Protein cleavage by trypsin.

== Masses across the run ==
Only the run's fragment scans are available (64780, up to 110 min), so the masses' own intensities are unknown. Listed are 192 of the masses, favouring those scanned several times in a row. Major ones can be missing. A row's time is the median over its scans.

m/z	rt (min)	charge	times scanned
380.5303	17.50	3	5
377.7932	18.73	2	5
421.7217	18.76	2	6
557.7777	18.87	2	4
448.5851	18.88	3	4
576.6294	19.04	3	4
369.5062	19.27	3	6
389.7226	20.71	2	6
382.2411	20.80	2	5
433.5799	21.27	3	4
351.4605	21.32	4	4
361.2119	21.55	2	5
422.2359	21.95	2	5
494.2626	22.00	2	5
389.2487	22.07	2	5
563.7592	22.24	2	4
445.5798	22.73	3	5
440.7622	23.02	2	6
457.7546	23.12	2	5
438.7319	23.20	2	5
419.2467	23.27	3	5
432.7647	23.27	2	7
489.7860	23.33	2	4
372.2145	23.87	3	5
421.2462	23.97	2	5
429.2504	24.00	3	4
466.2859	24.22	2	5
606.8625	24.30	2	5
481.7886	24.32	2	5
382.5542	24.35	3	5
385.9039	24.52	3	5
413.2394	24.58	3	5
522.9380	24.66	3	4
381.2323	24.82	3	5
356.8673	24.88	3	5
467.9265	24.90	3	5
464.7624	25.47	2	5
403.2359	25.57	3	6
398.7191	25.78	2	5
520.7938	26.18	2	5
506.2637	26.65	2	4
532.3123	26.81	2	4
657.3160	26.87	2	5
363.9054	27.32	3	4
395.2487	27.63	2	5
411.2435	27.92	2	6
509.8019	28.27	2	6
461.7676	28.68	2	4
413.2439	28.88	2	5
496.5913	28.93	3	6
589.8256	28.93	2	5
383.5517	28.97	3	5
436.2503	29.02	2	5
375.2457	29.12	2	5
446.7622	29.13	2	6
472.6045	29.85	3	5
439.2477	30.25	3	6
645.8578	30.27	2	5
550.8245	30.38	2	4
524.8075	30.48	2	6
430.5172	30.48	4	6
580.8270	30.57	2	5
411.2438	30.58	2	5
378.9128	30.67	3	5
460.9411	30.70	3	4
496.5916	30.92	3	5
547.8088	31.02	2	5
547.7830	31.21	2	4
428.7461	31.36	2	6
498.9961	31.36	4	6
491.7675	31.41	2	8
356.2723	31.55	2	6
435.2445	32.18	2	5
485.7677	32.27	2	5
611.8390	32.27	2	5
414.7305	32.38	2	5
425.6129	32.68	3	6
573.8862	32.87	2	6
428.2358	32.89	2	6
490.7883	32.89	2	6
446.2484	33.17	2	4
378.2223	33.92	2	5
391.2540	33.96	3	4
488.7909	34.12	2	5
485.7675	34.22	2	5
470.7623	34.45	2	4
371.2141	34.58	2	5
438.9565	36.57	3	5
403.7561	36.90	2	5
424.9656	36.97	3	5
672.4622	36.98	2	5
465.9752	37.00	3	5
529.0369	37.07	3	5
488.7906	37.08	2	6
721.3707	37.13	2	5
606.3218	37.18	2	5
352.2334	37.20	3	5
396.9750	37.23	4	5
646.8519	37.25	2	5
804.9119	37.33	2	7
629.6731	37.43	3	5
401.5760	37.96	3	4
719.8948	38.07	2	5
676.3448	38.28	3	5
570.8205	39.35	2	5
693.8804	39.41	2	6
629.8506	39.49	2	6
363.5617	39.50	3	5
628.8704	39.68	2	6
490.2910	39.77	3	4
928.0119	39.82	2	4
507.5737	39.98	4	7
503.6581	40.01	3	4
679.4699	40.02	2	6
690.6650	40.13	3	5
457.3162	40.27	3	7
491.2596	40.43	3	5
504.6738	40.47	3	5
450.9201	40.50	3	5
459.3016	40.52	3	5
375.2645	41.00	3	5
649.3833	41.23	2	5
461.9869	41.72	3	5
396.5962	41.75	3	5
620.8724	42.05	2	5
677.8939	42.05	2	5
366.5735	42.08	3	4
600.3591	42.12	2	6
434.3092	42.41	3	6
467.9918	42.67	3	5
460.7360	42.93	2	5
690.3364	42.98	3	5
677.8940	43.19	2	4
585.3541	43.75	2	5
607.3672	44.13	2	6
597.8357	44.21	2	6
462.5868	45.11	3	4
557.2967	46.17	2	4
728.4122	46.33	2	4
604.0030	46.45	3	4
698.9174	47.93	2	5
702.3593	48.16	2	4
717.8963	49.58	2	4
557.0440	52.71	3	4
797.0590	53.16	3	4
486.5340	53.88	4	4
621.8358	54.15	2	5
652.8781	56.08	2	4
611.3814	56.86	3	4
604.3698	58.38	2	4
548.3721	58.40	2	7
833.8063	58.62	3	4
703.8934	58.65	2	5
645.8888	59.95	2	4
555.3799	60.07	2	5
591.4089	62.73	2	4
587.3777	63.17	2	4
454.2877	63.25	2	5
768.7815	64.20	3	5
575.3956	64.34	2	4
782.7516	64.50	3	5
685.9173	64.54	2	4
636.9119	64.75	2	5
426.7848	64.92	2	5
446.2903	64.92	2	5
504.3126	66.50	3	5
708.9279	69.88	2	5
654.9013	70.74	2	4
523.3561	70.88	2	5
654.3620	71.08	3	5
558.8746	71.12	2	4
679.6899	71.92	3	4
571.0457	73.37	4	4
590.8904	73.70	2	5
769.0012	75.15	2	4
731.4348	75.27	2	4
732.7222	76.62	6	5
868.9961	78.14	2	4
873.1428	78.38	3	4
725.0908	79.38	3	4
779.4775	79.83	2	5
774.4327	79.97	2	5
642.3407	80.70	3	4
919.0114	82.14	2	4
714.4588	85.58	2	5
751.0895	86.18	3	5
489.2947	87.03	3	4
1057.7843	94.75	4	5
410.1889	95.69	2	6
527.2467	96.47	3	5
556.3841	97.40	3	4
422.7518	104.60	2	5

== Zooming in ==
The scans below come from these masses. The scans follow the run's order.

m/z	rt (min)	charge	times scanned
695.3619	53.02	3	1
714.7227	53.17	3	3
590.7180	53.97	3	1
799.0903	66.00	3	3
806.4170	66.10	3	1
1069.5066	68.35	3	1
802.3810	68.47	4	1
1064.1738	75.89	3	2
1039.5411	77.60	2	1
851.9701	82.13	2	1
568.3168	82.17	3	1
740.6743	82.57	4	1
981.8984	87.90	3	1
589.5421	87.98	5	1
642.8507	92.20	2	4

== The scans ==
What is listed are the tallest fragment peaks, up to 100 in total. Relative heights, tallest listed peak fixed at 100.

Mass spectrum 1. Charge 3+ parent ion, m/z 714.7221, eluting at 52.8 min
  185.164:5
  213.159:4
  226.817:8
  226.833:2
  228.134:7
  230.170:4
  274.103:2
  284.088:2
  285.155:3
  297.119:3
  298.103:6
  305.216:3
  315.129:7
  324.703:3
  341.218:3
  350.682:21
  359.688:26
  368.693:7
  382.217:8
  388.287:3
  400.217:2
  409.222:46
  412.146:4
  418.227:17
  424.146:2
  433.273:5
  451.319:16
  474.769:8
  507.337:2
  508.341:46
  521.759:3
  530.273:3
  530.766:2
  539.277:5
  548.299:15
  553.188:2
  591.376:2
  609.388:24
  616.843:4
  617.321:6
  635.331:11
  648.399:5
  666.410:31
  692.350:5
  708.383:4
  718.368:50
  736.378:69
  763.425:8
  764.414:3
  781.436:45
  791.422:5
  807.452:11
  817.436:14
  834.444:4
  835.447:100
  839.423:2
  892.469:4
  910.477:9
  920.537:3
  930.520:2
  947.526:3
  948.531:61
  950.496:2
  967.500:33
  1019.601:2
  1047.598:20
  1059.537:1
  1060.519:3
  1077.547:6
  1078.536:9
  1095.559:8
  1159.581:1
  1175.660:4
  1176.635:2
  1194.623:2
Match: none found

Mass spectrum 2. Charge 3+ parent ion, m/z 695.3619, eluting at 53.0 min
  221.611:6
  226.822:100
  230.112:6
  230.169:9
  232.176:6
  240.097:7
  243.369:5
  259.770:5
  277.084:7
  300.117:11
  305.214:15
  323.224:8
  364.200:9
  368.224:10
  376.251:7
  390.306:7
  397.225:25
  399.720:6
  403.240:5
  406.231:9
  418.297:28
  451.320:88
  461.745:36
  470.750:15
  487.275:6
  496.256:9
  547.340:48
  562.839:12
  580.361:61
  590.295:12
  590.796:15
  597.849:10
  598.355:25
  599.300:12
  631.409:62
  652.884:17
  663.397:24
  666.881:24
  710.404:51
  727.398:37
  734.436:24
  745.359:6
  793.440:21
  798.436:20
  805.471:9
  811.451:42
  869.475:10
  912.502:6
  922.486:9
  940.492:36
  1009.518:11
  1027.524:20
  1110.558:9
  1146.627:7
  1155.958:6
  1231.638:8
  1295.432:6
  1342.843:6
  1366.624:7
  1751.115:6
Match: (+304.21)-IEYTESTSAAM(+15.99)EK(+304.21), probability 99%
Marked peaks: 451.320 (y1); 580.361 (y2); 710.404 (b3); 547.340 (b2); 811.451 (b4); 727.398 (y3); 940.492 (b5); 418.297 (b1); 663.397 (y3-CH4SO); 734.436 (y4-CH4SO); 793.440 (b4-H2O); 798.436 (y4); 1027.524 (b6); 305.214 (cleaved tag); 1009.518 (b6-H2O); 869.475 (y5); 1110.558 (b7-H2O); 364.200 (y3^2+); 805.471 (y5-CH4SO); 922.486 (b5-H2O); 390.306 (a1); 277.084 (internal M(+15.99)E); 230.112 (internal SAA); 399.720 (y4^2+); 912.502 (a5)

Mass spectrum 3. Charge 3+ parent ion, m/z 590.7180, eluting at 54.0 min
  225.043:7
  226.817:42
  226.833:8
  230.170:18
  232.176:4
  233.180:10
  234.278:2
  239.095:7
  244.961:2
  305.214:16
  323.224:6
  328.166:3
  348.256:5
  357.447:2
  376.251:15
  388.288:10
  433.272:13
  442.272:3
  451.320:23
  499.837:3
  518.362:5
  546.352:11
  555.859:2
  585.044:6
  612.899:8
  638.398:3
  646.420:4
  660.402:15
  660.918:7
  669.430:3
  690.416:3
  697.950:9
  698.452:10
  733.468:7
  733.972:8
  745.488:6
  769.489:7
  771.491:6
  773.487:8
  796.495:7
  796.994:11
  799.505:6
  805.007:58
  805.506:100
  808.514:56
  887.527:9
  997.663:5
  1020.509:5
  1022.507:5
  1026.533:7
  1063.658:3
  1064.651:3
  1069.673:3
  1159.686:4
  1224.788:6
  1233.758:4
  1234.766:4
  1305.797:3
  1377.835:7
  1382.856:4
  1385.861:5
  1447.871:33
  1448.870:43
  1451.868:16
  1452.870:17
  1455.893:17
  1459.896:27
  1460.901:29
Match: (+304.21)-AGINLNK(+304.21)K(+304.21), probability 99%
Marked peaks: 451.320 (y1); 305.214 (cleaved tag); 660.402 (b4); 376.251 (b1); 433.272 (b2); 546.352 (b3); 698.452 (y7^2+ 13C); 697.950 (y7^2+); 887.527 (b6); 773.487 (b5); 612.899 (y5^2+); 1224.788 (y5); 745.488 (a5); 585.044 (parent-NH3^3+); 348.256 (a1); 997.663 (y3); 518.362 (a3)

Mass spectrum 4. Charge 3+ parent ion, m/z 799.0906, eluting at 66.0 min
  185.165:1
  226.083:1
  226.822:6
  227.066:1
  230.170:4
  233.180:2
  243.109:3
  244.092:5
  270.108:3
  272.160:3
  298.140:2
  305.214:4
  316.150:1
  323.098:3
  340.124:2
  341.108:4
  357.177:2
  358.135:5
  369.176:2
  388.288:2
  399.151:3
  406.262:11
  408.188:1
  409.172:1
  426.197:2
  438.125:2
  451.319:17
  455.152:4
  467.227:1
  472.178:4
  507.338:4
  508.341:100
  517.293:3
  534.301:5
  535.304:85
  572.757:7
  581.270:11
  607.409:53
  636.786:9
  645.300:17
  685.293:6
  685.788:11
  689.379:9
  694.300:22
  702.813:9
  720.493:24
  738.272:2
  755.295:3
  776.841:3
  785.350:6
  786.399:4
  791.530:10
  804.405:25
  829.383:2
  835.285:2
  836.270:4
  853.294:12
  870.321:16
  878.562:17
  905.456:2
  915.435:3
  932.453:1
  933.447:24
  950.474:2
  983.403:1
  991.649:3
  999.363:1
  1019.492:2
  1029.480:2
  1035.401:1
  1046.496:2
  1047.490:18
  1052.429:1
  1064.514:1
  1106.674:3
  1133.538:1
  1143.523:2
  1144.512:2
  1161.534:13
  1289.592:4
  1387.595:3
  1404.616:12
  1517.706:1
Match: (+304.21)-TEPGDENNQDISALVGK(+304.21), probability 99%
Marked peaks: 508.341 (y2); 535.304 (b2); 607.409 (y3); 804.405 (b5); 933.447 (b6); 720.493 (y4); 1047.490 (b7); 878.562 (y6); 451.319 (y1); 1161.534 (b8); 1404.616 (b10); 406.262 (b1); 791.530 (y5); 689.379 (b4); 358.135 (internal ENN); 244.092 (internal EN); 786.399 (b5-H2O); 1289.592 (b9); 472.178 (internal NNQD); 305.214 (cleaved tag); 272.160 (internal ISA); 1387.595 (b10-NH3); 517.293 (b2-H2O); 1106.674 (y8); 270.108 (internal PGD); 991.649 (y7); 399.151 (internal EPGD); 915.435 (b6-H2O); 243.109 (internal NQ); 1029.480 (b7-H2O); 1144.512 (b8-NH3); 298.140 (internal DIS-H2O); 340.124 (internal ENN-H2O); 357.177 (internal QDI); 1143.523 (b8-H2O); 905.456 (a6); 1019.492 (a7); 1517.706 (b11); 226.083 (internal EN-H2O); 316.150 (internal DIS); 1133.538 (a8)

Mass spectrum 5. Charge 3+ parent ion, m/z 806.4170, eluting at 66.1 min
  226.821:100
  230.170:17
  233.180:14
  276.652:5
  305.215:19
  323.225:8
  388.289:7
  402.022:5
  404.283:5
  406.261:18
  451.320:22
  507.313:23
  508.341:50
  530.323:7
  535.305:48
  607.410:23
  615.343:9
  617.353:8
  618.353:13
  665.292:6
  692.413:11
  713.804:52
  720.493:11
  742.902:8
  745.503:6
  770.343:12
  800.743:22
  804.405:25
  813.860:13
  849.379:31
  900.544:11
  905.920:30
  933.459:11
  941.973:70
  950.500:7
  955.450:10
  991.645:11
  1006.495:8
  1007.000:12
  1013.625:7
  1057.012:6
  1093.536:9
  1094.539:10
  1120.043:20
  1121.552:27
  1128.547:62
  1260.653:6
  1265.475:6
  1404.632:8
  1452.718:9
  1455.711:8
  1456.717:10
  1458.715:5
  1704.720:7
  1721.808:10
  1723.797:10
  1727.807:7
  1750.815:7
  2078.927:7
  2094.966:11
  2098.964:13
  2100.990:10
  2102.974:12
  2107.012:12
Match: not identified

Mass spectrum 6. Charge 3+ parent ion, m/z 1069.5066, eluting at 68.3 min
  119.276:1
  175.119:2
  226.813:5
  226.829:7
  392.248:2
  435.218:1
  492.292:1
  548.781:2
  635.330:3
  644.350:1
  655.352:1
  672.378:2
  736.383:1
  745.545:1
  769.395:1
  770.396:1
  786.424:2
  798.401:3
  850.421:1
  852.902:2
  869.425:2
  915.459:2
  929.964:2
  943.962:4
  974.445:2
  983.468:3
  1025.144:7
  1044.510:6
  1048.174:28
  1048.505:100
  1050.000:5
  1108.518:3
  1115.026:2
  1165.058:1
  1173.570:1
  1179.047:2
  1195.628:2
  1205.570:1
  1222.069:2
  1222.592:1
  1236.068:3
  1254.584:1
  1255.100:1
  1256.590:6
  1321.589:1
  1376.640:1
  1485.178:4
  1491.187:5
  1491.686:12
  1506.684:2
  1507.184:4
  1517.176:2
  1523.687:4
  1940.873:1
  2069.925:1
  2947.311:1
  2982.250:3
Match: (+304.21)-SNEYANLVGGERYEPDEENPM(+15.99)LGFR, probability 90%
Marked peaks: 1048.505 (parent-CH4SO^3+ 13C); 1048.174 (parent-CH4SO^3+); 1256.590 (y11-CH4SO); 1044.510 (y9-CH4SO); 1050.000 (b16^2+); 943.962 (b14^2+); 798.401 (b4); 1236.068 (b19^2+); 635.330 (b3); 983.468 (b6); 1108.518 (y9); 1195.628 (b8); 786.424 (y7-CH4SO); 175.119 (y1); 1179.047 (b18^2+); 869.425 (b5); 672.378 (y6-CH4SO); 392.248 (b1); 736.383 (y6); 770.396 (a4); 492.292 (y4); 850.421 (y7)

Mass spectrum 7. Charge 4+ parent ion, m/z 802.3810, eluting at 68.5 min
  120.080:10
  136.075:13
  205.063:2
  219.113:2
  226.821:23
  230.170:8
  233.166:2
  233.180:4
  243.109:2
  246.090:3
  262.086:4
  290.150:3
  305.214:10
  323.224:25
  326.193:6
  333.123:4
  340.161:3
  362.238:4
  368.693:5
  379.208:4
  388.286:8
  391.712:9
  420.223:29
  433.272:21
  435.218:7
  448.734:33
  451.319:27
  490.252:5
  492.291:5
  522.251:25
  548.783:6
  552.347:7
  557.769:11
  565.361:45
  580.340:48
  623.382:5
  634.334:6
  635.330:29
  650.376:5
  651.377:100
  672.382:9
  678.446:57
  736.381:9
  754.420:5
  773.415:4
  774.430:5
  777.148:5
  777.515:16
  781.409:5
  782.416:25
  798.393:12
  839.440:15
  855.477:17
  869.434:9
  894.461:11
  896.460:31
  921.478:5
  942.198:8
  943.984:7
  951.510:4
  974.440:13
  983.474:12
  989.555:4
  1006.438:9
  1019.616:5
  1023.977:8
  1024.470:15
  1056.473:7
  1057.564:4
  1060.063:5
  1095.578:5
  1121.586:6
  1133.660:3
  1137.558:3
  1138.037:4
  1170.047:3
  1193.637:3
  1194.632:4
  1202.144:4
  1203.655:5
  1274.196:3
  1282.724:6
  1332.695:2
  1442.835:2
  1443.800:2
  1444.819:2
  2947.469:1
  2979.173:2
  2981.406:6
The same neutral mass as scan 6, at another charge and at about the same time. Shared peaks include scan 6's b3, b4, b5, b6, y4 and y6.
Match: (+304.21)-SNEYANLVGGERYEPDEENPM(+15.99)LGFR, probability 90%
Marked peaks: 635.330 (b3); 974.440 (y17-CH4SO^2+); 136.075 (Y immonium); 798.393 (b4); 983.474 (b6); 305.214 (cleaved tag); 120.080 (F immonium); 1006.438 (y17^2+); 736.381 (y6); 869.434 (b5); 672.382 (y6-CH4SO); 368.693 (y6^2+); 492.291 (y4); 379.208 (y3); 1170.047 (b18-H2O^2+)

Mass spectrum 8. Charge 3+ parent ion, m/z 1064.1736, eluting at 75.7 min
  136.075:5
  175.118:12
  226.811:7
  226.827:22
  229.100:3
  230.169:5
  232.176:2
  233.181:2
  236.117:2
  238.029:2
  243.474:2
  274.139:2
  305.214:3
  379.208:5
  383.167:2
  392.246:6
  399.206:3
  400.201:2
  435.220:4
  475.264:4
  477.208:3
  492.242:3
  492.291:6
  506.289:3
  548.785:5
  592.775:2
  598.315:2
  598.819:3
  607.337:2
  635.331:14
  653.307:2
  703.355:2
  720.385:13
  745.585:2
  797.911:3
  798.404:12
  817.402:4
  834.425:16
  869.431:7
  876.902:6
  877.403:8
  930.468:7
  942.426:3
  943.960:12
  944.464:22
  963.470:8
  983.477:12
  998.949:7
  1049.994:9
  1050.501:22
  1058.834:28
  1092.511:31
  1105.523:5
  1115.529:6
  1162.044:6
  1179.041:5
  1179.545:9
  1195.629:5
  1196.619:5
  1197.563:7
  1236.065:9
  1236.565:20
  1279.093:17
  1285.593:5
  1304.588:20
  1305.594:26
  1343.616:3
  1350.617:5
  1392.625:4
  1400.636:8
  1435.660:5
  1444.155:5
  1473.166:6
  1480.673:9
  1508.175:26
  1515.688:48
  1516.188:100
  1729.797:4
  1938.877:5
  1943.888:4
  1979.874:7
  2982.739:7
Compared with scan 7, this peptide measures about 16.00 Da lighter. Shared peaks include that scan's b3, b5, b6, y3 and y4. Moved by the same mass: scan 7's y6 to 720.385.
Match: (+304.21)-SNEYANLVGGERYEPDEENPMLGFR, probability 99%
Marked peaks: 1092.511 (y9); 1305.594 (y11 13C); 944.464 (b14^2+ 13C); 1050.501 (b16^2+ 13C); 1304.588 (y11); 1236.565 (b19^2+ 13C); 834.425 (y7); 635.331 (b3); 720.385 (y6); 943.960 (b14^2+); 983.477 (b6); 175.118 (y1); 1236.065 (b19^2+); 1049.994 (b16^2+); 1179.545 (b18^2+ 13C); 963.470 (y8); 877.403 (y14^2+ 13C); 869.431 (b5); 392.246 (b1); 876.902 (y14^2+); 492.291 (y4); 379.208 (y3); 1105.523 (b17-H2O^2+); 1179.041 (b18^2+); 1195.629 (b8); 136.075 (Y immonium); 1938.877 (y16); 817.402 (y7-NH3); 475.264 (y4-NH3); 797.911 (b12^2+); 506.289 (b2); 399.206 (internal PMLG); 305.214 (cleaved tag); 703.355 (y6-NH3); 607.337 (a3)

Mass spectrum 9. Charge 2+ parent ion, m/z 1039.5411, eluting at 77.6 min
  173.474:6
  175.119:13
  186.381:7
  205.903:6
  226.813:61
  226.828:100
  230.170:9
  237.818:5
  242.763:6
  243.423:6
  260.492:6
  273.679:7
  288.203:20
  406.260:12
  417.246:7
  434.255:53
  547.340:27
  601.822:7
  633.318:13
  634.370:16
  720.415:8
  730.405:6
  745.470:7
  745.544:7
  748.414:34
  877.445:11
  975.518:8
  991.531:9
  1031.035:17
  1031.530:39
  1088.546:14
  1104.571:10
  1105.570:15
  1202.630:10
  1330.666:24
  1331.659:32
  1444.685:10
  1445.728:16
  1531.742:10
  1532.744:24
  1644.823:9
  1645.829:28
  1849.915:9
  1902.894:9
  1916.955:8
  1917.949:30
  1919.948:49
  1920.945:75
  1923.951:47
Match: (+304.21)-EISNPENLMLSEELR, probability 99%
Marked peaks: 434.255 (b1); 1031.530 (parent-NH3^2+ 13C); 748.414 (b4); 1331.659 (y11 13C); 547.340 (b2); 1330.666 (y11); 288.203 (y2); 1031.035 (parent-NH3^2+); 634.370 (b3); 1088.546 (b7); 633.318 (y5); 175.119 (y1); 406.260 (a1); 877.445 (y7); 1104.571 (y9); 1531.742 (y13); 1644.823 (y14); 720.415 (a4); 417.246 (y3); 730.405 (b4-H2O)

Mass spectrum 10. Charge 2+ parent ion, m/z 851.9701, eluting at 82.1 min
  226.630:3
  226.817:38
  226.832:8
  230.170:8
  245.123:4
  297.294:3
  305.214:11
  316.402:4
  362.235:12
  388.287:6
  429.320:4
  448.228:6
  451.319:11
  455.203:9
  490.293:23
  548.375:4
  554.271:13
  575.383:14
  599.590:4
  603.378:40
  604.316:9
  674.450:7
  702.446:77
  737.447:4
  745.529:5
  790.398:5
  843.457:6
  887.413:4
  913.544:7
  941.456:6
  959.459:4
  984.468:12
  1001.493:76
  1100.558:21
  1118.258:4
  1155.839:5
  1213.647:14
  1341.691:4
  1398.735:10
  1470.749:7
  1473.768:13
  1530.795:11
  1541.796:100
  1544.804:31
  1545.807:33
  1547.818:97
Match: (+304.21)-GQLVPNWGVWSR, probability 99%
Marked peaks: 702.446 (b4); 1001.493 (y8); 603.378 (b3); 490.293 (b2); 1100.558 (y9); 575.383 (a3); 1213.647 (y10); 554.271 (internal PNWGV); 984.468 (y8-NH3); 362.235 (b1); 305.214 (cleaved tag); 604.316 (y5); 455.203 (internal PNWG); 674.450 (a4); 913.544 (b6); 448.228 (y3); 843.457 (parent-NH3^2+); 790.398 (y6); 887.413 (y7-NH3); 1341.691 (y11); 245.123 (y2-NH3)

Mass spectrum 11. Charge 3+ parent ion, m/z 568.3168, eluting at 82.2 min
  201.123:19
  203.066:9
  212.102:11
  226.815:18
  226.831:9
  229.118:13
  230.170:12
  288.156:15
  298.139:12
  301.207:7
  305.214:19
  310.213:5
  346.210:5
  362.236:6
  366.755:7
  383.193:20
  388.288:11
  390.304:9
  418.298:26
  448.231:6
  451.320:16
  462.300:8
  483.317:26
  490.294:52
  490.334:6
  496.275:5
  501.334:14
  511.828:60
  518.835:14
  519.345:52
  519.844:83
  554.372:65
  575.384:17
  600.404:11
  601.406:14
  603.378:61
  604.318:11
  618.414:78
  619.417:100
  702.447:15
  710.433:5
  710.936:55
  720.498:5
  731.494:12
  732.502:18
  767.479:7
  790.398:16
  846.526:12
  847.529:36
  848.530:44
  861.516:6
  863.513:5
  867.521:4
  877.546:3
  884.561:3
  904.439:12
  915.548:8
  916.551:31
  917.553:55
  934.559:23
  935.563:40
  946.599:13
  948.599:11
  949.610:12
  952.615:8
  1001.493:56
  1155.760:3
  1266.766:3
The same neutral mass as scan 10, in a different charge state and at about the same time. The peaks in common include scan 10's b1, b2, b3, b4, y3, y5, y6 and y8.
Match: (+304.21)-GQLVPNWGVWSR, probability 99%
Marked peaks: 603.378 (b3); 1001.493 (y8); 490.294 (b2); 305.214 (cleaved tag); 575.384 (a3); 790.398 (y6); 702.447 (b4); 904.439 (y7); 604.318 (y5); 462.300 (a2); 448.231 (y3); 362.236 (b1)

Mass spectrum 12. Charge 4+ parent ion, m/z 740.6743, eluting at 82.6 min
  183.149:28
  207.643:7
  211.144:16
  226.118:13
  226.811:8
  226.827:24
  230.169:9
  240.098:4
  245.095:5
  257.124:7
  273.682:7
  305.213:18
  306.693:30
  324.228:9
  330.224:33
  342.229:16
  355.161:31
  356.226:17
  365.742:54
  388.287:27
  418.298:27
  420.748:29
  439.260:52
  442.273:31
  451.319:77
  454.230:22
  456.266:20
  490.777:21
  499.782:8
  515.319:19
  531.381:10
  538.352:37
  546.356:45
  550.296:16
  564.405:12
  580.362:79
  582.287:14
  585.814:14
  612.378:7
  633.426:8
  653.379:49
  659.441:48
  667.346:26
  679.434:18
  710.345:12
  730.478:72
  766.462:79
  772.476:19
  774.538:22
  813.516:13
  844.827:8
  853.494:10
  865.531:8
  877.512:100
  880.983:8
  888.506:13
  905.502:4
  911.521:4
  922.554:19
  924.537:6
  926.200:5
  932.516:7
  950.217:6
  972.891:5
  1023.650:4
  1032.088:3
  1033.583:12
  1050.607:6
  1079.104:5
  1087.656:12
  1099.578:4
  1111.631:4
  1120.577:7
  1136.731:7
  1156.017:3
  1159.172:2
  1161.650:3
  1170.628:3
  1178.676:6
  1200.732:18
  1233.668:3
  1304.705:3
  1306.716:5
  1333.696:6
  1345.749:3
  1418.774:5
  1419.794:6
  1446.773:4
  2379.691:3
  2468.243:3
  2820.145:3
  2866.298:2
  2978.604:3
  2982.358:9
Match: (+304.21)-LQLAM(+15.99)PLLPQEVQQQGVSVEK(+304.21), probability 99%
Marked peaks: 877.512 (b5); 766.462 (y4); 580.362 (y2); 451.319 (y1); 730.478 (b4); 659.441 (b3); 546.356 (b2); 355.161 (internal PQE); 418.298 (b1); 454.230 (internal PQEV); 922.554 (y6); 679.434 (y3); 1200.732 (b8); 305.213 (cleaved tag); 582.287 (internal PQEVQ); 813.516 (b5-CH4SO); 1087.656 (b7); 1033.583 (y7-NH3); 710.345 (internal PQEVQQ); 324.228 (internal PLL); 865.531 (y5); 1136.731 (b8-CH4SO); 1050.607 (y7); 1178.676 (y8); 1306.716 (y9); 1023.650 (b7-CH4SO); 1161.650 (y8-NH3)

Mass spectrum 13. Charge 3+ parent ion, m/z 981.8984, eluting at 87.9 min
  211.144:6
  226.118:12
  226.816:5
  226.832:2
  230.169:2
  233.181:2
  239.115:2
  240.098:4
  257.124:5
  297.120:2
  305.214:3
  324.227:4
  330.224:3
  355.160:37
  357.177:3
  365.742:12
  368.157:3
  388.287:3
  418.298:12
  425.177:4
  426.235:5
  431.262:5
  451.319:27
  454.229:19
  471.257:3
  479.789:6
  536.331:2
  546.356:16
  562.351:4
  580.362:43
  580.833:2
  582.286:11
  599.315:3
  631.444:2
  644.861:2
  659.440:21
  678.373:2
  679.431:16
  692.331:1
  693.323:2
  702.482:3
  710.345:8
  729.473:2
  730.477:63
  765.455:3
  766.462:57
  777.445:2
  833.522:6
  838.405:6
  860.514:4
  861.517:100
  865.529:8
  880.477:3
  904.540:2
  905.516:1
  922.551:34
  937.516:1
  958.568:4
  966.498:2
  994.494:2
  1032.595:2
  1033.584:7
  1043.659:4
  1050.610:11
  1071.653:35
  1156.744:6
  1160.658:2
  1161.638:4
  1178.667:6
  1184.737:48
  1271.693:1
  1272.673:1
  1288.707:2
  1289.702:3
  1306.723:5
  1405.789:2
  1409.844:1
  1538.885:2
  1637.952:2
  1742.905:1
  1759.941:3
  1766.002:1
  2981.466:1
Against scan 12, the neutral mass is about 15.99 Da lighter. The peaks in common include scan 12's y2, y3, y4, y5, y6, y7, y8 and y9. Shifted by that mass: scan 12's b5 to 861.517, b7 to 1071.653, b8 to 1184.737.
Match: (+304.21)-LQLAMPLLPQEVQQQGVSVEK(+304.21), probability 99%
Marked peaks: 861.517 (b5); 730.477 (b4); 766.462 (y4); 1184.737 (b8); 580.362 (y2); 355.160 (internal PQE); 1071.653 (b7); 922.551 (y6); 451.319 (y1); 659.440 (b3); 454.229 (internal PQEV); 546.356 (b2); 679.431 (y3); 226.118 (internal PQ); 418.298 (b1); 582.286 (internal PQEVQ); 1050.610 (y7); 710.345 (internal PQEVQQ); 865.529 (y5); 1033.584 (y7-NH3); 1156.744 (a8); 211.144 (internal PL); 1178.667 (y8); 833.522 (a5); 257.124 (internal QQ); 1306.723 (y9); 1161.638 (y8-NH3); 562.351 (y2-H2O); 324.227 (internal PLL); 1043.659 (a7); 958.568 (b6); 880.477 (y13^2+); 305.214 (cleaved tag); 1289.702 (y9-NH3); 702.482 (a4); 1759.941 (y13); 357.177 (internal QEV); 1032.595 (y7-H2O); 631.444 (a3); 580.833 (y8-H2O^2+); 1405.789 (y10); 1538.885 (b11); 1288.707 (y9-H2O); 904.540 (y6-H2O); 1160.658 (y8-H2O); 1637.952 (b12); 644.861 (y9-H2O^2+); 905.516 (y6-NH3); 1409.844 (b10); 1766.002 (b13)

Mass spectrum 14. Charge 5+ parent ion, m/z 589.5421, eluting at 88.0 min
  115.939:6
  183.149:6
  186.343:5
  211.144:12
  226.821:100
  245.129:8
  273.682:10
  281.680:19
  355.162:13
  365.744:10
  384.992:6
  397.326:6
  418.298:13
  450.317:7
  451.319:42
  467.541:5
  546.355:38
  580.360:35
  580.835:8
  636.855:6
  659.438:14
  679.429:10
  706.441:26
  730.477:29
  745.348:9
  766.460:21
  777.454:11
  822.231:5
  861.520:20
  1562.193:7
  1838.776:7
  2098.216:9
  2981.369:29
Same neutral mass as scan 13, at another charge and at about the same time. Recurring here: that scan's b2, b3, b4, b5, y1, y2, y3 and y4.
Match: (+304.21)-LQLAMPLLPQEVQQQGVSVEK(+304.21), probability 90%
Marked peaks: 451.319 (y1); 546.355 (b2); 580.360 (y2); 730.477 (b4); 766.460 (y4); 861.520 (b5); 281.680 (y2-H2O^2+); 659.438 (b3); 355.162 (internal PQE); 418.298 (b1); 211.144 (internal PL); 679.429 (y3); 580.835 (y8-H2O^2+); 183.149 (internal PL-CO)

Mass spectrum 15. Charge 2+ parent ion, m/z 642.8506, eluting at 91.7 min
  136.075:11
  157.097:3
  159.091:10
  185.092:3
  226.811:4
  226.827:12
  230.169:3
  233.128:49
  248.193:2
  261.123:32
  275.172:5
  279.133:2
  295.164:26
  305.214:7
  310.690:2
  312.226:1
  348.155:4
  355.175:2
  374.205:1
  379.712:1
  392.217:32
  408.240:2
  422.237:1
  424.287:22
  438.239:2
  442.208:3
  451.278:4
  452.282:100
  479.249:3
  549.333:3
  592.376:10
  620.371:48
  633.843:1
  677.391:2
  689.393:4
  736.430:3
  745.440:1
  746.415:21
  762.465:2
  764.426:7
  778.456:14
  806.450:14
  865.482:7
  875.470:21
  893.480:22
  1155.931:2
Match: (+304.21)-FPAWSPYL, probability 99%
Marked peaks: 452.282 (b1); 233.128 (internal PY-CO); 620.371 (b3); 261.123 (internal PY); 392.217 (y3); 295.164 (y2); 424.287 (a1); 893.480 (b5); 875.470 (b5-H2O); 778.456 (a4); 806.450 (b4); 136.075 (Y immonium); 592.376 (a3); 159.091 (W immonium); 305.214 (cleaved tag); 865.482 (a5); 348.155 (internal SPY); 479.249 (y4); 442.208 (internal PAWS); 157.097 (internal SP-CO); 185.092 (internal SP); 549.333 (b2); 355.175 (internal PAW); 374.205 (y3-H2O); 633.843 (parent-H2O^2+)

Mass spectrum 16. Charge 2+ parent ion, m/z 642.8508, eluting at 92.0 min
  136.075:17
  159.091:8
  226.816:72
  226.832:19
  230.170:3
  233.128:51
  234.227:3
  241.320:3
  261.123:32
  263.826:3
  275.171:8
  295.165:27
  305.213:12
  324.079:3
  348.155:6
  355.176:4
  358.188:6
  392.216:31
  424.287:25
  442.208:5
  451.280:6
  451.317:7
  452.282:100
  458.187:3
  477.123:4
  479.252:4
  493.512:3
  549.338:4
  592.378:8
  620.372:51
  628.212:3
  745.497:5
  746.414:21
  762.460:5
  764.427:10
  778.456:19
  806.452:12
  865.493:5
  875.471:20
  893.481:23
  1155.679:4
Same precursor as scan 15 and at about the same time. Shared peaks include that scan's b1, b2, b3, b4, b5, y2, y3 and y4.
Match: (+304.21)-FPAWSPYL, probability 99%
Marked peaks: 452.282 (b1); 233.128 (internal PY-CO); 620.372 (b3); 261.123 (internal PY); 392.216 (y3); 295.165 (y2); 424.287 (a1); 893.481 (b5); 875.471 (b5-H2O); 778.456 (a4); 136.075 (Y immonium); 305.213 (cleaved tag); 806.452 (b4); 159.091 (W immonium); 592.378 (a3); 348.155 (internal SPY); 442.208 (internal PAWS); 865.493 (a5); 355.176 (internal PAW); 549.338 (b2); 479.252 (y4)

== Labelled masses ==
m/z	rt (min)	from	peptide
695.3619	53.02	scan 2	(+304.21)-IEYTESTSAAM(+15.99)EK(+304.21)
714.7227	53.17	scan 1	unknown
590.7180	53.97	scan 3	(+304.21)-AGINLNK(+304.21)K(+304.21)
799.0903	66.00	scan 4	(+304.21)-TEPGDENNQDISALVGK(+304.21)
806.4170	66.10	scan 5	unknown
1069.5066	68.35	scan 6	(+304.21)-SNEYANLVGGERYEPDEENPM(+15.99)LGFR
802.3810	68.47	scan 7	(+304.21)-SNEYANLVGGERYEPDEENPM(+15.99)LGFR
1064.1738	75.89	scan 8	(+304.21)-SNEYANLVGGERYEPDEENPMLGFR
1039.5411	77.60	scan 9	(+304.21)-EISNPENLMLSEELR
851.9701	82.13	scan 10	(+304.21)-GQLVPNWGVWSR
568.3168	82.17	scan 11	(+304.21)-GQLVPNWGVWSR
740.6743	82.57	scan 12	(+304.21)-LQLAM(+15.99)PLLPQEVQQQGVSVEK(+304.21)
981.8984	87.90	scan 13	(+304.21)-LQLAMPLLPQEVQQQGVSVEK(+304.21)
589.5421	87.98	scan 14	(+304.21)-LQLAMPLLPQEVQQQGVSVEK(+304.21)
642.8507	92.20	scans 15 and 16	(+304.21)-FPAWSPYL